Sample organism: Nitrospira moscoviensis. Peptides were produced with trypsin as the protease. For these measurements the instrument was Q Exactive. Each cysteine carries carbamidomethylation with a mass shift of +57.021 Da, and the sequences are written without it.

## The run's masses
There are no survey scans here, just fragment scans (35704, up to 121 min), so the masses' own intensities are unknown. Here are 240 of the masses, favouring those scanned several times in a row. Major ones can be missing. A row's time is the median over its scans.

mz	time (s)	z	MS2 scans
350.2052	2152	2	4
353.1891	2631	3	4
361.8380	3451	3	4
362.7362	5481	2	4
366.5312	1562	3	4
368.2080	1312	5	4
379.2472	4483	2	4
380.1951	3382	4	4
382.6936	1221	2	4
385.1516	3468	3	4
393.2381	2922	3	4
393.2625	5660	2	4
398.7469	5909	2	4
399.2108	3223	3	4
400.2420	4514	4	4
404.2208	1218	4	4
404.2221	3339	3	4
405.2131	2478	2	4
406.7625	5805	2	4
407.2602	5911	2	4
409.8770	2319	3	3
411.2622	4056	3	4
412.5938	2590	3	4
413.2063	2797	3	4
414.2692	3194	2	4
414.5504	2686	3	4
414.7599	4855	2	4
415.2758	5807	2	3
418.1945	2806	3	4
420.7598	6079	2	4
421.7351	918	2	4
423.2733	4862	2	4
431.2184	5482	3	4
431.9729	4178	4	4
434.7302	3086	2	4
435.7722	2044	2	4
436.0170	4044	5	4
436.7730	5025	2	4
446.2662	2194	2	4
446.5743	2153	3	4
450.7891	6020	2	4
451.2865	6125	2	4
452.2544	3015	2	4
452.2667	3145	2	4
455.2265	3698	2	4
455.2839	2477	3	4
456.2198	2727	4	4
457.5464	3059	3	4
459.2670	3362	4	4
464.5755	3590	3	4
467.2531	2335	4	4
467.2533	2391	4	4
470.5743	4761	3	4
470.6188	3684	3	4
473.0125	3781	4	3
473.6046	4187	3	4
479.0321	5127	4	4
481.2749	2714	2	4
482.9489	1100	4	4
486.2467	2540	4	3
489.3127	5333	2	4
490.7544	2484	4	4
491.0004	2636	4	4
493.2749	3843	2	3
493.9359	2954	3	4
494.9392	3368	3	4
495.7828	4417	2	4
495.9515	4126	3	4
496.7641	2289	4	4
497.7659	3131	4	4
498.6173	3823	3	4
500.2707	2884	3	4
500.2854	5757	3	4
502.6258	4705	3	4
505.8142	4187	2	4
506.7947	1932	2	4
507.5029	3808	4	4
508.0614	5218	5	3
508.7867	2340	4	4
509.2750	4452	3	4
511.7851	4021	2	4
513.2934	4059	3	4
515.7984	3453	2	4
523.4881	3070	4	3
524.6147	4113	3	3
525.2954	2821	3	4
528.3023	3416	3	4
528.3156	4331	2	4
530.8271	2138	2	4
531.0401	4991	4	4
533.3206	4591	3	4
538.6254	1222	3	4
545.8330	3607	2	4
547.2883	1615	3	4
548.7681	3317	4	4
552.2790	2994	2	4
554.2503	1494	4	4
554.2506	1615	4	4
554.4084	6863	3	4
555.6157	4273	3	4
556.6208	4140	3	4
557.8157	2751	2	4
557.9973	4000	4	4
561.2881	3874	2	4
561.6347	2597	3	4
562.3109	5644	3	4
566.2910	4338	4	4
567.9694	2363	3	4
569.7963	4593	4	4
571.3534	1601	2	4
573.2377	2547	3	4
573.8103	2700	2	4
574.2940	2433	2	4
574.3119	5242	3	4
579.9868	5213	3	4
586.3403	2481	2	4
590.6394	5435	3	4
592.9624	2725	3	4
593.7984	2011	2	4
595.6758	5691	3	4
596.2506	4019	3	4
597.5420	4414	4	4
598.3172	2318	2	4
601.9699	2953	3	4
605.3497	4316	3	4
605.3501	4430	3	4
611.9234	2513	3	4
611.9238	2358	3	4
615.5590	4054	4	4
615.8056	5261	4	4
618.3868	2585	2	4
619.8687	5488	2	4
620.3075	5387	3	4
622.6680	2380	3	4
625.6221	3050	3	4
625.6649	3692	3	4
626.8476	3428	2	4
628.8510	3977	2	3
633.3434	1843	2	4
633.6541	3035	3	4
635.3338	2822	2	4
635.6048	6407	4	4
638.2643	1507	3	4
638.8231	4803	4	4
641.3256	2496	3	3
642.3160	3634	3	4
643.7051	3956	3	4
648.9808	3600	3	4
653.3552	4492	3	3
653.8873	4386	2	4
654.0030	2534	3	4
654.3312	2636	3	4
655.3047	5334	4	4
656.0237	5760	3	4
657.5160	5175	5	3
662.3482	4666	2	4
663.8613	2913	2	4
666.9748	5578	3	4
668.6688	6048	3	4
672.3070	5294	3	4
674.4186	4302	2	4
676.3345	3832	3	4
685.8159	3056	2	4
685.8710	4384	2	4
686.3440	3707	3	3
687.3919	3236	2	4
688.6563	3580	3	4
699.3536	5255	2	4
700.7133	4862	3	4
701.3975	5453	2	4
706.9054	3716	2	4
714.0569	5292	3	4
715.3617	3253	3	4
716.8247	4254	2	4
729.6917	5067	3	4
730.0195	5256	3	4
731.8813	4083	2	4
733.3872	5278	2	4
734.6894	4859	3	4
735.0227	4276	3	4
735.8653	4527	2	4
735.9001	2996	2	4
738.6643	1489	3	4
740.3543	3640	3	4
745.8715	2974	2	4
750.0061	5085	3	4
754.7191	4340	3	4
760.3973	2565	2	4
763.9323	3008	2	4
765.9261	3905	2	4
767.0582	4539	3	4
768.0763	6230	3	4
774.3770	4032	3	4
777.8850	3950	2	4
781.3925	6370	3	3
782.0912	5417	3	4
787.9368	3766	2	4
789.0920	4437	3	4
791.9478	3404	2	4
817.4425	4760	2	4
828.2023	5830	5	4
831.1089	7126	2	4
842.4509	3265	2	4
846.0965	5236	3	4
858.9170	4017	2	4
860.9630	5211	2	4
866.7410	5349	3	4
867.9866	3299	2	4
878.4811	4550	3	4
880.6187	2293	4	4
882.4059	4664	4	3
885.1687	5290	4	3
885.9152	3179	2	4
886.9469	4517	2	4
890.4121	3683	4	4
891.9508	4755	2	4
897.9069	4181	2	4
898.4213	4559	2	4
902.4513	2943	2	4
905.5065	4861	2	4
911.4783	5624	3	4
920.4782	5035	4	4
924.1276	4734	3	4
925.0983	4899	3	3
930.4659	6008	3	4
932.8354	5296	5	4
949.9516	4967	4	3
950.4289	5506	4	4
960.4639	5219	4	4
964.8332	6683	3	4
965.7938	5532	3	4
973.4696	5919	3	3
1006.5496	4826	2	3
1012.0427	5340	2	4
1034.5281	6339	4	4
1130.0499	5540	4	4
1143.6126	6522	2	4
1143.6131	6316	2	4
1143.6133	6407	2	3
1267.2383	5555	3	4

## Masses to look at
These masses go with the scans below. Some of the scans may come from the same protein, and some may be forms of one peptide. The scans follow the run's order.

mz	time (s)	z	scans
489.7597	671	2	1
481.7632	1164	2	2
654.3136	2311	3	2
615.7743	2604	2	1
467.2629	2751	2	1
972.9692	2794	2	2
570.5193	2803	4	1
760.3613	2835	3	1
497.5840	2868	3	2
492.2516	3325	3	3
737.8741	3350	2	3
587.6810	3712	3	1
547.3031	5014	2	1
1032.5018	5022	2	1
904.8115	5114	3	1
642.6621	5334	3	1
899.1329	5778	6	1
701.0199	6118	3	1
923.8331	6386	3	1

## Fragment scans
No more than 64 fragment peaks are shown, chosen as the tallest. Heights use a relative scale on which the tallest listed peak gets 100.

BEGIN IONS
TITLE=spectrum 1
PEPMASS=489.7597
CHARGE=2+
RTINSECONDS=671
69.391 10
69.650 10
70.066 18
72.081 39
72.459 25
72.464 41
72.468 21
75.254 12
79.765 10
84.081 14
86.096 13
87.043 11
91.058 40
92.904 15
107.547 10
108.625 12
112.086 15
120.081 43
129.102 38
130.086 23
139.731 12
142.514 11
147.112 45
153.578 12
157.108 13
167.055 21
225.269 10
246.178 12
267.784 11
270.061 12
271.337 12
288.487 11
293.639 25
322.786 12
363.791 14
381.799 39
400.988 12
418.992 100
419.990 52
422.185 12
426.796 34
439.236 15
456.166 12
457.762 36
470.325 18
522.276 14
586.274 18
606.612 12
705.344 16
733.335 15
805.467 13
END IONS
Proposed sequence: RGPQM(ox)FVK
Confidence in the match: confident, 98%
From: Uncharacterized protein (NITMOv2_0925, A0A0K2G915)
Labelled peaks:
* 70.066 = imm P
* 72.081 = imm V
* 84.081 = imm K-NH3
* 112.086 = imm R-NH3
* 120.081 = imm F
* 129.102 = y1-H2O
* 130.086 = y1-NH3
* 147.112 = y1
* 246.178 = y2
* 293.639 = b5^2+
* 439.236 = b4
* 457.762 = precursor-CH4SO^2+
* 522.276 = b5-CH4SO
* 586.274 = b5
* 705.344 = a6
* 733.335 = b6

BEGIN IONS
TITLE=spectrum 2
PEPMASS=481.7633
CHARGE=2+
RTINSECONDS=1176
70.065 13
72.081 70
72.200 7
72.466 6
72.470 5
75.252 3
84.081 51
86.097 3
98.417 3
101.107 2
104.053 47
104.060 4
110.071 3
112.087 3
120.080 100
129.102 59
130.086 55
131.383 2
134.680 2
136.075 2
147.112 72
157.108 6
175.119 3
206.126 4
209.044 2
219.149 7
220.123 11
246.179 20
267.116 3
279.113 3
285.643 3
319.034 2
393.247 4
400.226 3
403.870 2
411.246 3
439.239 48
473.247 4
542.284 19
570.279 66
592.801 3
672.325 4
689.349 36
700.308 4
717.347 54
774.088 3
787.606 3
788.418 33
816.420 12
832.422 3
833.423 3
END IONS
Compared with scan 1, this peptide measures about 15.99 Da lighter. The peaks in common include scan 1's b4, y1 and y2. Shifted by that mass, divided by the ion's charge: scan 1's b5 to 570.279, b5^2+ to 285.643, b6 to 717.347.
Proposed sequence: RGPQMFVK
Confidence in the match: fairly confident, 95%
From: Uncharacterized protein (NITMOv2_0925, A0A0K2G915)
Labelled peaks:
* 70.065 = imm P
* 72.081 = imm V
* 84.081 = imm K-NH3
* 101.107 = imm K
* 104.053 = imm M
* 112.087 = imm R-NH3
* 120.080 = imm F
* 129.102 = y1-H2O
* 130.086 = y1-NH3
* 147.112 = y1
* 220.123 = b4^2+
* 246.179 = y2
* 279.113 = internal MF
* 285.643 = b5^2+
* 393.247 = y3
* 411.246 = a4
* 439.239 = b4
* 473.247 = precursor-NH3^2+
* 542.284 = a5
* 570.279 = b5
* 689.349 = a6
* 717.347 = b6
* 788.418 = a7
* 816.420 = b7

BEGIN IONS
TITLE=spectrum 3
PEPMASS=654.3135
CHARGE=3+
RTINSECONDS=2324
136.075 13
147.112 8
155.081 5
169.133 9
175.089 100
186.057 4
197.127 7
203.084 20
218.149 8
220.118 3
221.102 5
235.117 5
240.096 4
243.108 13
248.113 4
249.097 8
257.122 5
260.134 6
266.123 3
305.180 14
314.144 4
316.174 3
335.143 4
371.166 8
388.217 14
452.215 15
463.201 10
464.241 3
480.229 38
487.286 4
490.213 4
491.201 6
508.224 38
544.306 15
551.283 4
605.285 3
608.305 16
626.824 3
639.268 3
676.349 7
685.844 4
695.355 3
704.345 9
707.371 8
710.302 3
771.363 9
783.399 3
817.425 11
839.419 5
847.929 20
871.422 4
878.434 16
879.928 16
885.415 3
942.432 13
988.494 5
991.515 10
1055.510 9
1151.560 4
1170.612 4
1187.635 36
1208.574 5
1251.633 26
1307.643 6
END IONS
Proposed sequence: AMGGQQHPVLGNYGVM(ox)SAK
Confidence in the match: confident, 99%
From: Cytochrome ubiquinol oxidase subunit I (NITMOv2_3643, A0A0K2GGF2)
Labelled peaks:
* 136.075 = imm Y
* 147.112 = y1
* 169.133 = internal PV-CO
* 175.089 = a2
* 197.127 = internal PV
* 203.084 = b2
* 218.149 = y2
* 235.117 = internal HP
* 243.108 = internal GGQ
* 257.122 = internal QQ
* 266.123 = internal QH
* 305.180 = y3
* 314.144 = internal GQQ
* 371.166 = internal GGQQ
* 388.217 = y4-CH4SO
* 452.215 = y4
* 463.201 = y9-NH3^2+
* 487.286 = y5-CH4SO
* 544.306 = y6-CH4SO
* 551.283 = y5
* 608.305 = y6
* 685.844 = y13-H2O^2+
* 707.371 = y7-CH4SO
* 710.302 = b7
* 771.363 = y7
* 847.929 = y17-CH4SO^2+
* 871.422 = y17-NH3^2+
* 878.434 = y9-CH4SO
* 879.928 = y17^2+
* 885.415 = y8
* 942.432 = y9
* 991.515 = y10-CH4SO
* 1055.510 = y10
* 1187.635 = y12-CH4SO
* 1251.633 = y12

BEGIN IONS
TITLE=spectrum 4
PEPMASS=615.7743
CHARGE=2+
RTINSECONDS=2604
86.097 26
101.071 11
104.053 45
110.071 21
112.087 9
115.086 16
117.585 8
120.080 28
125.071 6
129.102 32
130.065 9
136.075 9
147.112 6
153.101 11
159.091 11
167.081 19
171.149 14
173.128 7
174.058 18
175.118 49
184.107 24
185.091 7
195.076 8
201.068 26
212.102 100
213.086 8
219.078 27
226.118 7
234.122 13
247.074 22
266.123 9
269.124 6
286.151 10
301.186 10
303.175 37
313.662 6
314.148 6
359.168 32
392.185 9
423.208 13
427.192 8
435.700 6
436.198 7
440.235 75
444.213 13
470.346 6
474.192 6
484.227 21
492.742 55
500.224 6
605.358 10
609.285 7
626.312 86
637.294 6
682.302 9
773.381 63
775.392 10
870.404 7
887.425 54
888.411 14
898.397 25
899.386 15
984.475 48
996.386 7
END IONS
Proposed sequence: MDPNFWHQR
Confidence in the match: confident, 99%
From: Thiopurine S-methyltransferase (tpm, A0A0K2GB89)
Labelled peaks:
* 101.071 = imm Q
* 104.053 = imm M
* 110.071 = imm H
* 112.087 = imm R-NH3
* 120.080 = imm F
* 159.091 = imm W
* 175.118 = y1
* 184.107 = internal PN-CO
* 185.091 = internal DP-CO
* 212.102 = internal PN
* 213.086 = internal DP
* 219.078 = a2
* 247.074 = b2
* 266.123 = internal HQ
* 286.151 = y2-NH3
* 303.175 = y2
* 313.662 = y4^2+
* 359.168 = internal PNF
* 423.208 = y3-NH3
* 435.700 = y6-NH3^2+
* 440.235 = y3
* 444.213 = y6^2+
* 484.227 = y7-NH3^2+
* 492.742 = y7^2+
* 609.285 = y4-NH3
* 626.312 = y4
* 773.381 = y5
* 870.404 = y6-NH3
* 887.425 = y6
* 984.475 = y7

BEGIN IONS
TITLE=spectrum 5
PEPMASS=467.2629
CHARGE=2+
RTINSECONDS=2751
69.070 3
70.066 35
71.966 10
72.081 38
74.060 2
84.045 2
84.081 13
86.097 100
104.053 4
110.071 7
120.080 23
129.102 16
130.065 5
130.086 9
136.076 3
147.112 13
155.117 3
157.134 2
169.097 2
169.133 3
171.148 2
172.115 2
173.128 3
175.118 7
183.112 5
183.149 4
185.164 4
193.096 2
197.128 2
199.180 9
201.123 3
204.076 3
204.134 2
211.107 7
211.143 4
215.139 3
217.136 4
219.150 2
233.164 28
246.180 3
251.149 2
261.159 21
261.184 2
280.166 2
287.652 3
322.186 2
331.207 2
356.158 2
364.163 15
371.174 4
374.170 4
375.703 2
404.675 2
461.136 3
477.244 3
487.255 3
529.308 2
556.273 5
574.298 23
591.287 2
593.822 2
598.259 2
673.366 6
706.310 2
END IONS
Proposed sequence: IFVPLCGK
Confidence in the match: confident, 99%
From: Thiopurine S-methyltransferase (tpm, A0A0K2GB89)
Labelled peaks:
* 70.066 = imm P
* 72.081 = imm V
* 84.081 = imm K-NH3
* 86.097 = imm L/I
* 120.080 = imm F
* 129.102 = y1-H2O
* 130.086 = y1-NH3
* 147.112 = y1
* 169.133 = internal VP-CO
* 183.149 = internal PL-CO
* 197.128 = internal VP
* 204.134 = y2
* 211.143 = internal PL
* 233.164 = a2
* 261.159 = b2
* 287.652 = y5^2+
* 364.163 = y3
* 371.174 = internal PLC
* 477.244 = y4
* 574.298 = y5
* 673.366 = y6

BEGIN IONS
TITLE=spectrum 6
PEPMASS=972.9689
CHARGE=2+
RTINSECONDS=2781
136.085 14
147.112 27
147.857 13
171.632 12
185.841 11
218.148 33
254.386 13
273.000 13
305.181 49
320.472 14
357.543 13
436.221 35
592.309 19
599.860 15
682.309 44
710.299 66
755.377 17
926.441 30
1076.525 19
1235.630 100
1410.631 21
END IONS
Compared with scan 3, this peptide measures about 16.00 Da lighter. The peaks in common include scan 3's b7, y1, y2 and y3. Shifted by that mass: scan 3's y4 to 436.221, y6 to 592.309, y7 to 755.377, y9 to 926.441, y12 to 1235.630.
Proposed sequence: AMGGQQHPVLGNYGVMSAK
Confidence in the match: confident, 99%
From: Cytochrome ubiquinol oxidase subunit I (NITMOv2_3643, A0A0K2GGF2)
Labelled peaks:
* 147.112 = y1
* 218.148 = y2
* 305.181 = y3
* 436.221 = y4
* 592.309 = y6
* 682.309 = a7
* 710.299 = b7
* 755.377 = y7
* 926.441 = y9
* 1076.525 = b11
* 1235.630 = y12

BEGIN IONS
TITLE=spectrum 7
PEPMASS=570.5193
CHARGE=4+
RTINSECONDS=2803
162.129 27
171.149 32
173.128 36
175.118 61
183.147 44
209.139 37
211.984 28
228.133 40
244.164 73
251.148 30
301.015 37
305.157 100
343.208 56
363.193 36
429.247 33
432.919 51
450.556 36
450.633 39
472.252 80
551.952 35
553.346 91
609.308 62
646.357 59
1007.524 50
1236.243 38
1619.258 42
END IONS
Proposed sequence: MQGYFHGTGHGVGLDIHEAPR
Confidence in the match: fairly confident, 90%
From: Xaa-Pro aminopeptidase (pepP, A0A0K2GFL6)
Labelled peaks:
* 175.118 = y1
* 305.157 = y5^2+
* 343.208 = y3
* 472.252 = y4
* 609.308 = y5
* 1007.524 = y9

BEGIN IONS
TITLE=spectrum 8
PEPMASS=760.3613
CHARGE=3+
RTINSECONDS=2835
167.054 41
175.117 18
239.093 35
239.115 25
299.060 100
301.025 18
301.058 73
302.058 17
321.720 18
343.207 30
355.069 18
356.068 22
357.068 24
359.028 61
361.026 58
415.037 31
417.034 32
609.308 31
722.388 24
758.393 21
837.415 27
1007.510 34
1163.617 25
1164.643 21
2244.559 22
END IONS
The same neutral mass as scan 7, in a different charge state. Recurring here: scan 7's y1, y3, y5 and y9.
Proposed sequence: MQGYFHGTGHGVGLDIHEAPR
Confidence in the match: fairly confident, 90%
From: Xaa-Pro aminopeptidase (pepP, A0A0K2GFL6)
Labelled peaks:
* 175.117 = y1
* 343.207 = y3
* 609.308 = y5
* 722.388 = y6
* 758.393 = y15^2+
* 837.415 = y7
* 1007.510 = y9
* 1163.617 = y11

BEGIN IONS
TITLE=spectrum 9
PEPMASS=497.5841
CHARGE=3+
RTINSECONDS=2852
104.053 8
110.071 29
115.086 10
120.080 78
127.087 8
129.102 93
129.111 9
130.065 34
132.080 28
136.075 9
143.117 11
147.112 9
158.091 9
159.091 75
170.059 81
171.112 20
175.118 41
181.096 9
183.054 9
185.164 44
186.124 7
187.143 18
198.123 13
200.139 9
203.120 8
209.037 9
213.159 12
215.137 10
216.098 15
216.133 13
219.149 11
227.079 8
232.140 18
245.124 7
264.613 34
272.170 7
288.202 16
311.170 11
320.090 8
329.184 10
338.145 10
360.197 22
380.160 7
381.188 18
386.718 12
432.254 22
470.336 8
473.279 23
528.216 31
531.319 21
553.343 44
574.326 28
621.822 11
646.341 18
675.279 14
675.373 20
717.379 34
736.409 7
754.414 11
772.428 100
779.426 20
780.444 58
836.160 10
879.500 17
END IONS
Proposed sequence: HSGVM(ox)FVADVAVSR
Confidence in the match: confident, 99%
From: Nitrogen regulatory protein P-II (glnB, A0A0K2GJU3)
Labelled peaks:
* 104.053 = imm M
* 110.071 = imm H
* 120.080 = imm F
* 129.111 = imm R
* 158.091 = y1-NH3
* 175.118 = y1
* 245.124 = y2-NH3
* 264.613 = b5^2+
* 338.145 = b6^2+
* 381.188 = b4
* 432.254 = y4
* 528.216 = b5
* 531.319 = y5
* 646.341 = y6
* 675.279 = b6
* 717.379 = y7

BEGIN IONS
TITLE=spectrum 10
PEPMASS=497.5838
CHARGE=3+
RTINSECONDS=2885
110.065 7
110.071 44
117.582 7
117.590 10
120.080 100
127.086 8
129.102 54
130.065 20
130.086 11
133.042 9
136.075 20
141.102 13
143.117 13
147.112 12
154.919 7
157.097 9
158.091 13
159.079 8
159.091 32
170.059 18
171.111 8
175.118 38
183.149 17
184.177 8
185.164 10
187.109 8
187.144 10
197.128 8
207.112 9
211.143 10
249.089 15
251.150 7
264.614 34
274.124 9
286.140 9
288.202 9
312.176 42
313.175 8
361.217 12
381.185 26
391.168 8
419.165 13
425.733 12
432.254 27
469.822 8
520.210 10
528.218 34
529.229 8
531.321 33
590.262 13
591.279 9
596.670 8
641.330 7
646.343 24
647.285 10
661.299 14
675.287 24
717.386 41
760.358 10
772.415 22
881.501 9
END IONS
Same precursor as scan 9. Shared peaks include scan 9's b5, b5^2+, b6, y1, y4, y5, y6 and y7.
Proposed sequence: HSGVM(ox)FVADVAVSR
Confidence in the match: confident, 99%
From: Nitrogen regulatory protein P-II (glnB, A0A0K2GJU3)
Labelled peaks:
* 110.071 = imm H
* 120.080 = imm F
* 129.102 = internal GV-CO
* 143.117 = internal VA-CO
* 157.097 = internal GV
* 158.091 = y1-NH3
* 171.111 = internal VA
* 175.118 = y1
* 187.109 = internal VS
* 264.614 = b5^2+
* 286.140 = internal VAD
* 361.217 = y3
* 381.185 = b4
* 432.254 = y4
* 528.218 = b5
* 531.321 = y5
* 646.343 = y6
* 675.287 = b6
* 717.386 = y7

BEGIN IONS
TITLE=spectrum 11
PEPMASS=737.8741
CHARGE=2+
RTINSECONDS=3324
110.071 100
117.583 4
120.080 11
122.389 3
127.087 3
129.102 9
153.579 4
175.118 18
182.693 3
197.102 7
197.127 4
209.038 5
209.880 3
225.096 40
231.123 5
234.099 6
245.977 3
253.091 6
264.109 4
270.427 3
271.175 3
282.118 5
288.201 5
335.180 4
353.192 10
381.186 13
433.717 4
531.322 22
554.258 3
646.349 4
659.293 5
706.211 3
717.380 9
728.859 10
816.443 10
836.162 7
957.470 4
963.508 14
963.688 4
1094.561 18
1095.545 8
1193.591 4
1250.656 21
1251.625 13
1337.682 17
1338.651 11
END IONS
Compared with scan 10, this peptide measures about 16.00 Da lighter. Shared peaks include that scan's b4, y1, y5, y6 and y7. Moved by the same mass: scan 10's b6 to 659.293.
Proposed sequence: HSGVMFVADVAVSR
Confidence in the match: confident, 99%
From: Nitrogen regulatory protein P-II (glnB, A0A0K2GJU3)
Labelled peaks:
* 110.071 = imm H
* 120.080 = imm F
* 175.118 = y1
* 197.102 = a2
* 225.096 = b2
* 264.109 = b3-H2O
* 282.118 = b3
* 353.192 = a4
* 381.186 = b4
* 531.322 = y5
* 646.349 = y6
* 659.293 = b6
* 717.380 = y7
* 1094.561 = y10
* 1250.656 = y12
* 1337.682 = y13

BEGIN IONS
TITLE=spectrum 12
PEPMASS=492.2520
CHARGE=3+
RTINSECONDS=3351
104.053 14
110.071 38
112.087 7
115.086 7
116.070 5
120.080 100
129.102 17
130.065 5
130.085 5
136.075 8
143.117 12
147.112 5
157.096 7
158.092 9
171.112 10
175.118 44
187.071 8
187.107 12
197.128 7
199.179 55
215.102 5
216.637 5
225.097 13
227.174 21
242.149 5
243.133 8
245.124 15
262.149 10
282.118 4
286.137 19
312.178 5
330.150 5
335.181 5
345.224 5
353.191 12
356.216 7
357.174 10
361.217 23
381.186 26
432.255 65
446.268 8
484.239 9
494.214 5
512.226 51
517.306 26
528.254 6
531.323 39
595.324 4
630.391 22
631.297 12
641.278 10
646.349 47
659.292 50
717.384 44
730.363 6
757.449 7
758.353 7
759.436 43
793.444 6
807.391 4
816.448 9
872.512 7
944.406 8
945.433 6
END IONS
Same neutral mass as scan 11, at another charge and at about the same time. The peaks in common include that scan's b2, b3, b4, b6, y1, y5, y6 and y7.
Proposed sequence: HSGVMFVADVAVSR
Confidence in the match: confident, 99%
From: Nitrogen regulatory protein P-II (glnB, A0A0K2GJU3)
Labelled peaks:
* 104.053 = imm M
* 110.071 = imm H
* 112.087 = imm R-NH3
* 120.080 = imm F
* 129.102 = internal GV-CO
* 143.117 = internal VA-CO
* 157.096 = internal GV
* 158.092 = y1-NH3
* 171.112 = internal VA
* 175.118 = y1
* 187.071 = internal AD
* 187.107 = internal VS
* 215.102 = internal DV
* 225.097 = b2
* 245.124 = y2-NH3
* 262.149 = y2
* 282.118 = b3
* 286.137 = internal VAD
* 330.150 = b6^2+
* 353.191 = a4
* 357.174 = internal ADVA
* 361.217 = y3
* 381.186 = b4
* 432.255 = y4
* 494.214 = b5-H2O
* 512.226 = b5
* 531.323 = y5
* 631.297 = a6
* 641.278 = b6-H2O
* 646.349 = y6
* 659.292 = b6
* 717.384 = y7
* 816.448 = y8

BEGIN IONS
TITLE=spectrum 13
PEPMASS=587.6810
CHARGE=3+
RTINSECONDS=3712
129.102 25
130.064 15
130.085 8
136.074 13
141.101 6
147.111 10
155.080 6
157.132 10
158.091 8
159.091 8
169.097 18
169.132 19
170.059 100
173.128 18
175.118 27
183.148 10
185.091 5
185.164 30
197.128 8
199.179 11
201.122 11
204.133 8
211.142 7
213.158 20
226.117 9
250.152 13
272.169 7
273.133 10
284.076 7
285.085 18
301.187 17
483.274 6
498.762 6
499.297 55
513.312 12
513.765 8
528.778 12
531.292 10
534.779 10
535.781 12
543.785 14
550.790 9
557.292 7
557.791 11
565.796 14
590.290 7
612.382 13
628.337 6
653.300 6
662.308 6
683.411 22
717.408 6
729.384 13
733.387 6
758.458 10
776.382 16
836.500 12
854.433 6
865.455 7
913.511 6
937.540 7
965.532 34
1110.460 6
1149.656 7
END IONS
Proposed sequence: ILRPAVGEEIAIPAGVR
Confidence in the match: fairly confident, 90%
From: Cupin type-2 domain-containing protein (NITMOv2_0032, A0A0K2G688)
Labelled peaks:
* 158.091 = y1-NH3
* 175.118 = y1
* 199.179 = a2
* 226.117 = internal PAG
* 250.152 = y5^2+
* 483.274 = b9^2+
* 499.297 = y5
* 612.382 = y6
* 683.411 = y7
* 836.500 = b8
* 937.540 = a9
* 965.532 = b9
* 1149.656 = b11

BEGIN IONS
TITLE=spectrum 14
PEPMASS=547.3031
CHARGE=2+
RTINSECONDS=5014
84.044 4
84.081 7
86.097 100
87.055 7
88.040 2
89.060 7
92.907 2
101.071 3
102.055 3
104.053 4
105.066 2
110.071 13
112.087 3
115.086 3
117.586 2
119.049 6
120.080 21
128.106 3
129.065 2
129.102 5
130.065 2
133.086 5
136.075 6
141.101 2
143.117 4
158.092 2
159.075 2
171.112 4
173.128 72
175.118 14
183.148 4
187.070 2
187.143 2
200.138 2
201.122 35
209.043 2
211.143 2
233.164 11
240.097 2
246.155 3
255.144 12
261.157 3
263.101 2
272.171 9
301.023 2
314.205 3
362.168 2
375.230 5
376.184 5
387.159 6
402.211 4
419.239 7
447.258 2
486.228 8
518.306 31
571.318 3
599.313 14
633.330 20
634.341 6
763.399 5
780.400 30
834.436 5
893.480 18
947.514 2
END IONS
Proposed sequence: SIIFDVFPR
Confidence in the match: confident, 99%
From: Xaa-Pro aminopeptidase (pepP, A0A0K2GFL6)
Labelled peaks:
* 86.097 = imm L/I
* 88.040 = imm D
* 112.087 = imm R-NH3
* 120.080 = imm F
* 158.092 = y1-NH3
* 173.128 = a2
* 175.118 = y1
* 201.122 = b2
* 233.164 = internal IF-CO
* 255.144 = y2-NH3
* 261.157 = internal IF
* 263.101 = internal FD
* 272.171 = y2
* 314.205 = b3
* 362.168 = internal FDV
* 376.184 = internal IFD
* 402.211 = y3-NH3
* 419.239 = y3
* 518.306 = y4
* 633.330 = y5
* 780.400 = y6
* 893.480 = y7

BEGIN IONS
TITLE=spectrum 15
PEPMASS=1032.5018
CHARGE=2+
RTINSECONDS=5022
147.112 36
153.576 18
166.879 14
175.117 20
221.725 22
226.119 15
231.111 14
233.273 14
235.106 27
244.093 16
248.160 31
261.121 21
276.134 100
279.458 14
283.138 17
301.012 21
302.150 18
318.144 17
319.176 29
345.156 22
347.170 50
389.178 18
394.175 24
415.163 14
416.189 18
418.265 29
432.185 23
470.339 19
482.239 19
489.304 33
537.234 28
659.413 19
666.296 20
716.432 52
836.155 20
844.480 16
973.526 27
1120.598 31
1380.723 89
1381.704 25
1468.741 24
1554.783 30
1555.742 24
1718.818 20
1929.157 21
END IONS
Proposed sequence: AGFAYSSPYFEQGGIAGITK
Confidence in the match: confident, 99%
From: Solute-binding protein family 3/N-terminal domain-containing protein (NITMOv2_3202, A0A0K2GF71)
Labelled peaks:
* 147.112 = y1
* 235.106 = internal AY
* 248.160 = y2
* 261.121 = internal PY
* 276.134 = b3
* 319.176 = a4
* 347.170 = b4
* 418.265 = y4
* 489.304 = y5
* 537.234 = internal PYFE
* 659.413 = y7
* 666.296 = b7-H2O
* 716.432 = y8
* 844.480 = y9
* 973.526 = y10
* 1120.598 = y11
* 1380.723 = y13
* 1554.783 = y15

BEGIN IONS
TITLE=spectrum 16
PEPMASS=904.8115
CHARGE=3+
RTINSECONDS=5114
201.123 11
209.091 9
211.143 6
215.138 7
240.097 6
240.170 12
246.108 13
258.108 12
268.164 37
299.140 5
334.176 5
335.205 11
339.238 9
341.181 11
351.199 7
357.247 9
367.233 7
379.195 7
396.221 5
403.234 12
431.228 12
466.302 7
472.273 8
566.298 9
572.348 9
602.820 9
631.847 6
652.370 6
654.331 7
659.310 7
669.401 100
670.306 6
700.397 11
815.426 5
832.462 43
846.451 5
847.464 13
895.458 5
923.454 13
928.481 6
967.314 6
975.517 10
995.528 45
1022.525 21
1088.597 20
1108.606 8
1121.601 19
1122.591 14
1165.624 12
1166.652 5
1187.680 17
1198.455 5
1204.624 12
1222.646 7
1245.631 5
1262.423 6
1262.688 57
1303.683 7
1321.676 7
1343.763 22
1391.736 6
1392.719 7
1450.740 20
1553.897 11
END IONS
Proposed sequence: TGSLLQEGHVVTVEPGLYYPGLGAVR
Confidence in the match: confident, 99%
From: Xaa-Pro aminopeptidase (pepP, A0A0K2GFL6)
Labelled peaks:
* 201.123 = internal SL
* 240.097 = internal QE-H2O
* 246.108 = b3
* 258.108 = internal QE
* 268.164 = internal PGL
* 334.176 = internal GLY
* 335.205 = y7^2+
* 341.181 = b4-H2O
* 396.221 = internal PGLGA
* 431.228 = internal PGLY
* 472.273 = b5
* 572.348 = y6
* 602.820 = b12-H2O^2+
* 631.847 = y12^2+
* 652.370 = y7-NH3
* 669.401 = y7
* 832.462 = y8
* 895.458 = a9
* 923.454 = b9
* 995.528 = y9
* 1022.525 = b10
* 1108.606 = y10
* 1121.601 = b11
* 1165.624 = y11
* 1204.624 = b12-H2O
* 1222.646 = b12
* 1262.688 = y12
* 1303.683 = b13-H2O
* 1391.736 = y13
* 1450.740 = b14

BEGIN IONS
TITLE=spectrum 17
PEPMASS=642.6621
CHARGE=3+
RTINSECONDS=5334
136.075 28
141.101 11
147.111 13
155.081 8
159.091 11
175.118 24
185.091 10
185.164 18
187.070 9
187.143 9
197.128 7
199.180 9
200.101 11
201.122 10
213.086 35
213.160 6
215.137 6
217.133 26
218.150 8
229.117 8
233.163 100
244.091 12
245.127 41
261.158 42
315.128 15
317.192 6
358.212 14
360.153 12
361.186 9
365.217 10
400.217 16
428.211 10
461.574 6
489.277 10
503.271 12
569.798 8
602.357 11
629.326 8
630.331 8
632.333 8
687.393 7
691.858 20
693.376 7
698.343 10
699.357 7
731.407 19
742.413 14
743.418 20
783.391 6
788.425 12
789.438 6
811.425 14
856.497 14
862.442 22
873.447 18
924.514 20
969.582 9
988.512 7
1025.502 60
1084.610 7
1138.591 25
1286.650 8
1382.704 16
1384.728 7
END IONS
Proposed sequence: FIAPDPFIYMEIKGER
Confidence in the match: confident, 99%
From: Xaa-Pro aminopeptidase (pepP, A0A0K2GFL6)
Labelled peaks:
* 136.075 = imm Y
* 175.118 = y1
* 185.091 = internal PD-CO
* 187.070 = internal GE
* 213.086 = internal PD
* 217.133 = internal PF-CO
* 233.163 = a2
* 245.127 = internal PF
* 261.158 = b2
* 358.212 = internal PFI
* 360.153 = internal DPF
* 361.186 = y3
* 489.277 = y4
* 569.798 = y9^2+
* 602.357 = y5
* 691.858 = y11^2+
* 731.407 = y6
* 862.442 = y7
* 1025.502 = y8
* 1138.591 = y9
* 1382.704 = y11

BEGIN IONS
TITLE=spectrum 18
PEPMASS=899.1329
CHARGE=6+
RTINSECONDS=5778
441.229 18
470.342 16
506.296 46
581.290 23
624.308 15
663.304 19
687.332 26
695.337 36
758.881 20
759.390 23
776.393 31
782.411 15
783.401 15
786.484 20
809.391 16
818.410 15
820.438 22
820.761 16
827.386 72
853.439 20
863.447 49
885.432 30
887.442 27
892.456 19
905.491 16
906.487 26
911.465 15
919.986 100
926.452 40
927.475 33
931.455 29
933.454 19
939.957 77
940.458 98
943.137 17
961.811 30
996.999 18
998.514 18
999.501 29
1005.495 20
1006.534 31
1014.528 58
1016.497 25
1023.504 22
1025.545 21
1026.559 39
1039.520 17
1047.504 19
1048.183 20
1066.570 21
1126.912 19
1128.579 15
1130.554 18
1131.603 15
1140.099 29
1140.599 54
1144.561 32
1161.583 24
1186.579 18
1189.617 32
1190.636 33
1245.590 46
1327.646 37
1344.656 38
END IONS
Proposed sequence: unidentified

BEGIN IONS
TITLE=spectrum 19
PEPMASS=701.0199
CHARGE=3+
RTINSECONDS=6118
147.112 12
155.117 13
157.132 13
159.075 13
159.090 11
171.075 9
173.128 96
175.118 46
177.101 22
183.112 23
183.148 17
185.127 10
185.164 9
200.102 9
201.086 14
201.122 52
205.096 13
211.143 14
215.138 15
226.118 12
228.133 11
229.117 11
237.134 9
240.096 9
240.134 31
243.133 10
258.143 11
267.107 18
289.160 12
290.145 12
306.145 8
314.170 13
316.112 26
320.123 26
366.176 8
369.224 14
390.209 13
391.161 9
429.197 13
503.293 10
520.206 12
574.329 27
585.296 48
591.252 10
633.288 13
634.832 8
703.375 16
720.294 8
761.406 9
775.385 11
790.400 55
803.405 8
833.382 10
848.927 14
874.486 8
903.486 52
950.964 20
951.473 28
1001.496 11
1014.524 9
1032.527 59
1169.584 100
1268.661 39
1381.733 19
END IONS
Proposed sequence: VTGFDAELVHEISEALTNR
Confidence in the match: confident, 99%
From: Solute-binding protein family 3/N-terminal domain-containing protein (NITMOv2_3202, A0A0K2GF71)
Labelled peaks:
* 157.132 = internal AL-CO
* 159.075 = internal TG
* 173.128 = a2
* 175.118 = y1
* 177.101 = internal GF-CO
* 183.112 = b2-H2O
* 185.127 = internal AL
* 201.086 = internal AE
* 201.122 = b2
* 205.096 = internal GF
* 215.138 = internal LT
* 237.134 = internal VH
* 240.134 = b3-H2O
* 243.133 = internal EL
* 258.143 = b3
* 267.107 = internal HE
* 289.160 = y2
* 306.145 = internal TGF
* 314.170 = internal AEL
* 316.112 = internal DAE
* 320.123 = internal GFD
* 366.176 = internal VHE
* 390.209 = y3
* 391.161 = internal GFDA
* 429.197 = internal DAEL
* 503.293 = y4
* 574.329 = y5
* 585.296 = y10^2+
* 634.832 = y11^2+
* 703.375 = y6
* 790.400 = y7
* 848.927 = y15^2+
* 903.486 = y8
* 950.964 = y17^2+
* 951.473 = y17^2+ isotope
* 1001.496 = y18^2+
* 1014.524 = y9-H2O
* 1032.527 = y9
* 1169.584 = y10
* 1268.661 = y11
* 1381.733 = y12

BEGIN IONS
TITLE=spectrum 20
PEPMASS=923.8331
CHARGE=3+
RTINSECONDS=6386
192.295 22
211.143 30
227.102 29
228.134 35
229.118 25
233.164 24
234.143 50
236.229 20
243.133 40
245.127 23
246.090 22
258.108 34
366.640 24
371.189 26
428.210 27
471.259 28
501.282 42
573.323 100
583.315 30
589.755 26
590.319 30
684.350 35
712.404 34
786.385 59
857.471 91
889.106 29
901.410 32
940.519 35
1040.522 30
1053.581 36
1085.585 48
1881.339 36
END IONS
Proposed sequence: VAGAELSQLAIEQLFIDLGVQPEISK selected as M+1
Confidence in the match: leaning, 70%
Alternative assignments: VAGAELSQLAIEQ(deam)LFIDLGVQPEISK (doubtful, 20%)
Either deamidation, or the instrument picked a heavier isotope.
From: Thiopurine S-methyltransferase (tpm, A0A0K2GB89)
Labelled peaks under the best match:
* 228.134 = b3
* 234.143 = y2
* 258.108 = internal GAE
* 371.189 = internal IEQ
* 428.210 = b5
* 573.323 = y5
* 684.350 = y6-NH3
* 857.471 = y8
* 940.519 = b10
* 1053.581 = b11
* 1085.585 = y10

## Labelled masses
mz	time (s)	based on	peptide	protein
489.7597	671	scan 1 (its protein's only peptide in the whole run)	RGPQM(ox)FVK	Uncharacterized protein (A0A0K2G915) (rests on one peptide)
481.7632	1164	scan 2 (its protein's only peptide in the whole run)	RGPQMFVK	Uncharacterized protein (A0A0K2G915) (rests on one peptide)
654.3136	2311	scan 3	AMGGQQHPVLGNYGVM(ox)SAK	Cytochrome ubiquinol oxidase subunit I (A0A0K2GGF2)
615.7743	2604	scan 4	MDPNFWHQR	tpm
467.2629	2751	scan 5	IFVPLCGK	tpm
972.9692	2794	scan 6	AMGGQQHPVLGNYGVMSAK	Cytochrome ubiquinol oxidase subunit I (A0A0K2GGF2)
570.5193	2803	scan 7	MQGYFHGTGHGVGLDIHEAPR	pepP
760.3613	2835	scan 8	MQGYFHGTGHGVGLDIHEAPR	pepP
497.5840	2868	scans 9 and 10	HSGVM(ox)FVADVAVSR	glnB
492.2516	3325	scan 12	HSGVMFVADVAVSR	glnB
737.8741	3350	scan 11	HSGVMFVADVAVSR	glnB
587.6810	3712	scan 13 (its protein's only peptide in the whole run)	ILRPAVGEEIAIPAGVR	Cupin type-2 domain-containing protein (A0A0K2G688) (rests on one peptide)
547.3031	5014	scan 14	SIIFDVFPR	pepP
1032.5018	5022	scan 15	AGFAYSSPYFEQGGIAGITK	Solute-binding protein family 3/N-terminal domain-containing protein (A0A0K2GF71)
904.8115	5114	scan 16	TGSLLQEGHVVTVEPGLYYPGLGAVR	pepP
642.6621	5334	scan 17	FIAPDPFIYMEIKGER	pepP
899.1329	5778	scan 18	no label	-
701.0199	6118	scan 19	VTGFDAELVHEISEALTNR	Solute-binding protein family 3/N-terminal domain-containing protein (A0A0K2GF71)
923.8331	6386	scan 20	VAGAELSQLAIEQLFIDLGVQPEISK selected as M+1 (uncertain)	tpm

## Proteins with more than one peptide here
- Scans 4, 5 and 20: 3 peptides of Thiopurine S-methyltransferase (tpm, A0A0K2GB89). These scans cover residues 1-9, 41-48 and 62-87 of its 212 residues.
- Scans 7, 8, 14, 16 and 17: 4 peptides of Xaa-Pro aminopeptidase (pepP, A0A0K2GFL6). These scans cover residues 32-47, 229-237, 309-329 and 333-358 of its 383 residues.
- Scans 15 and 19: 2 peptides of Solute-binding protein family 3/N-terminal domain-containing protein (NITMOv2_3202, A0A0K2GF71). These scans cover residues 98-116 and 159-178 of its 362 residues.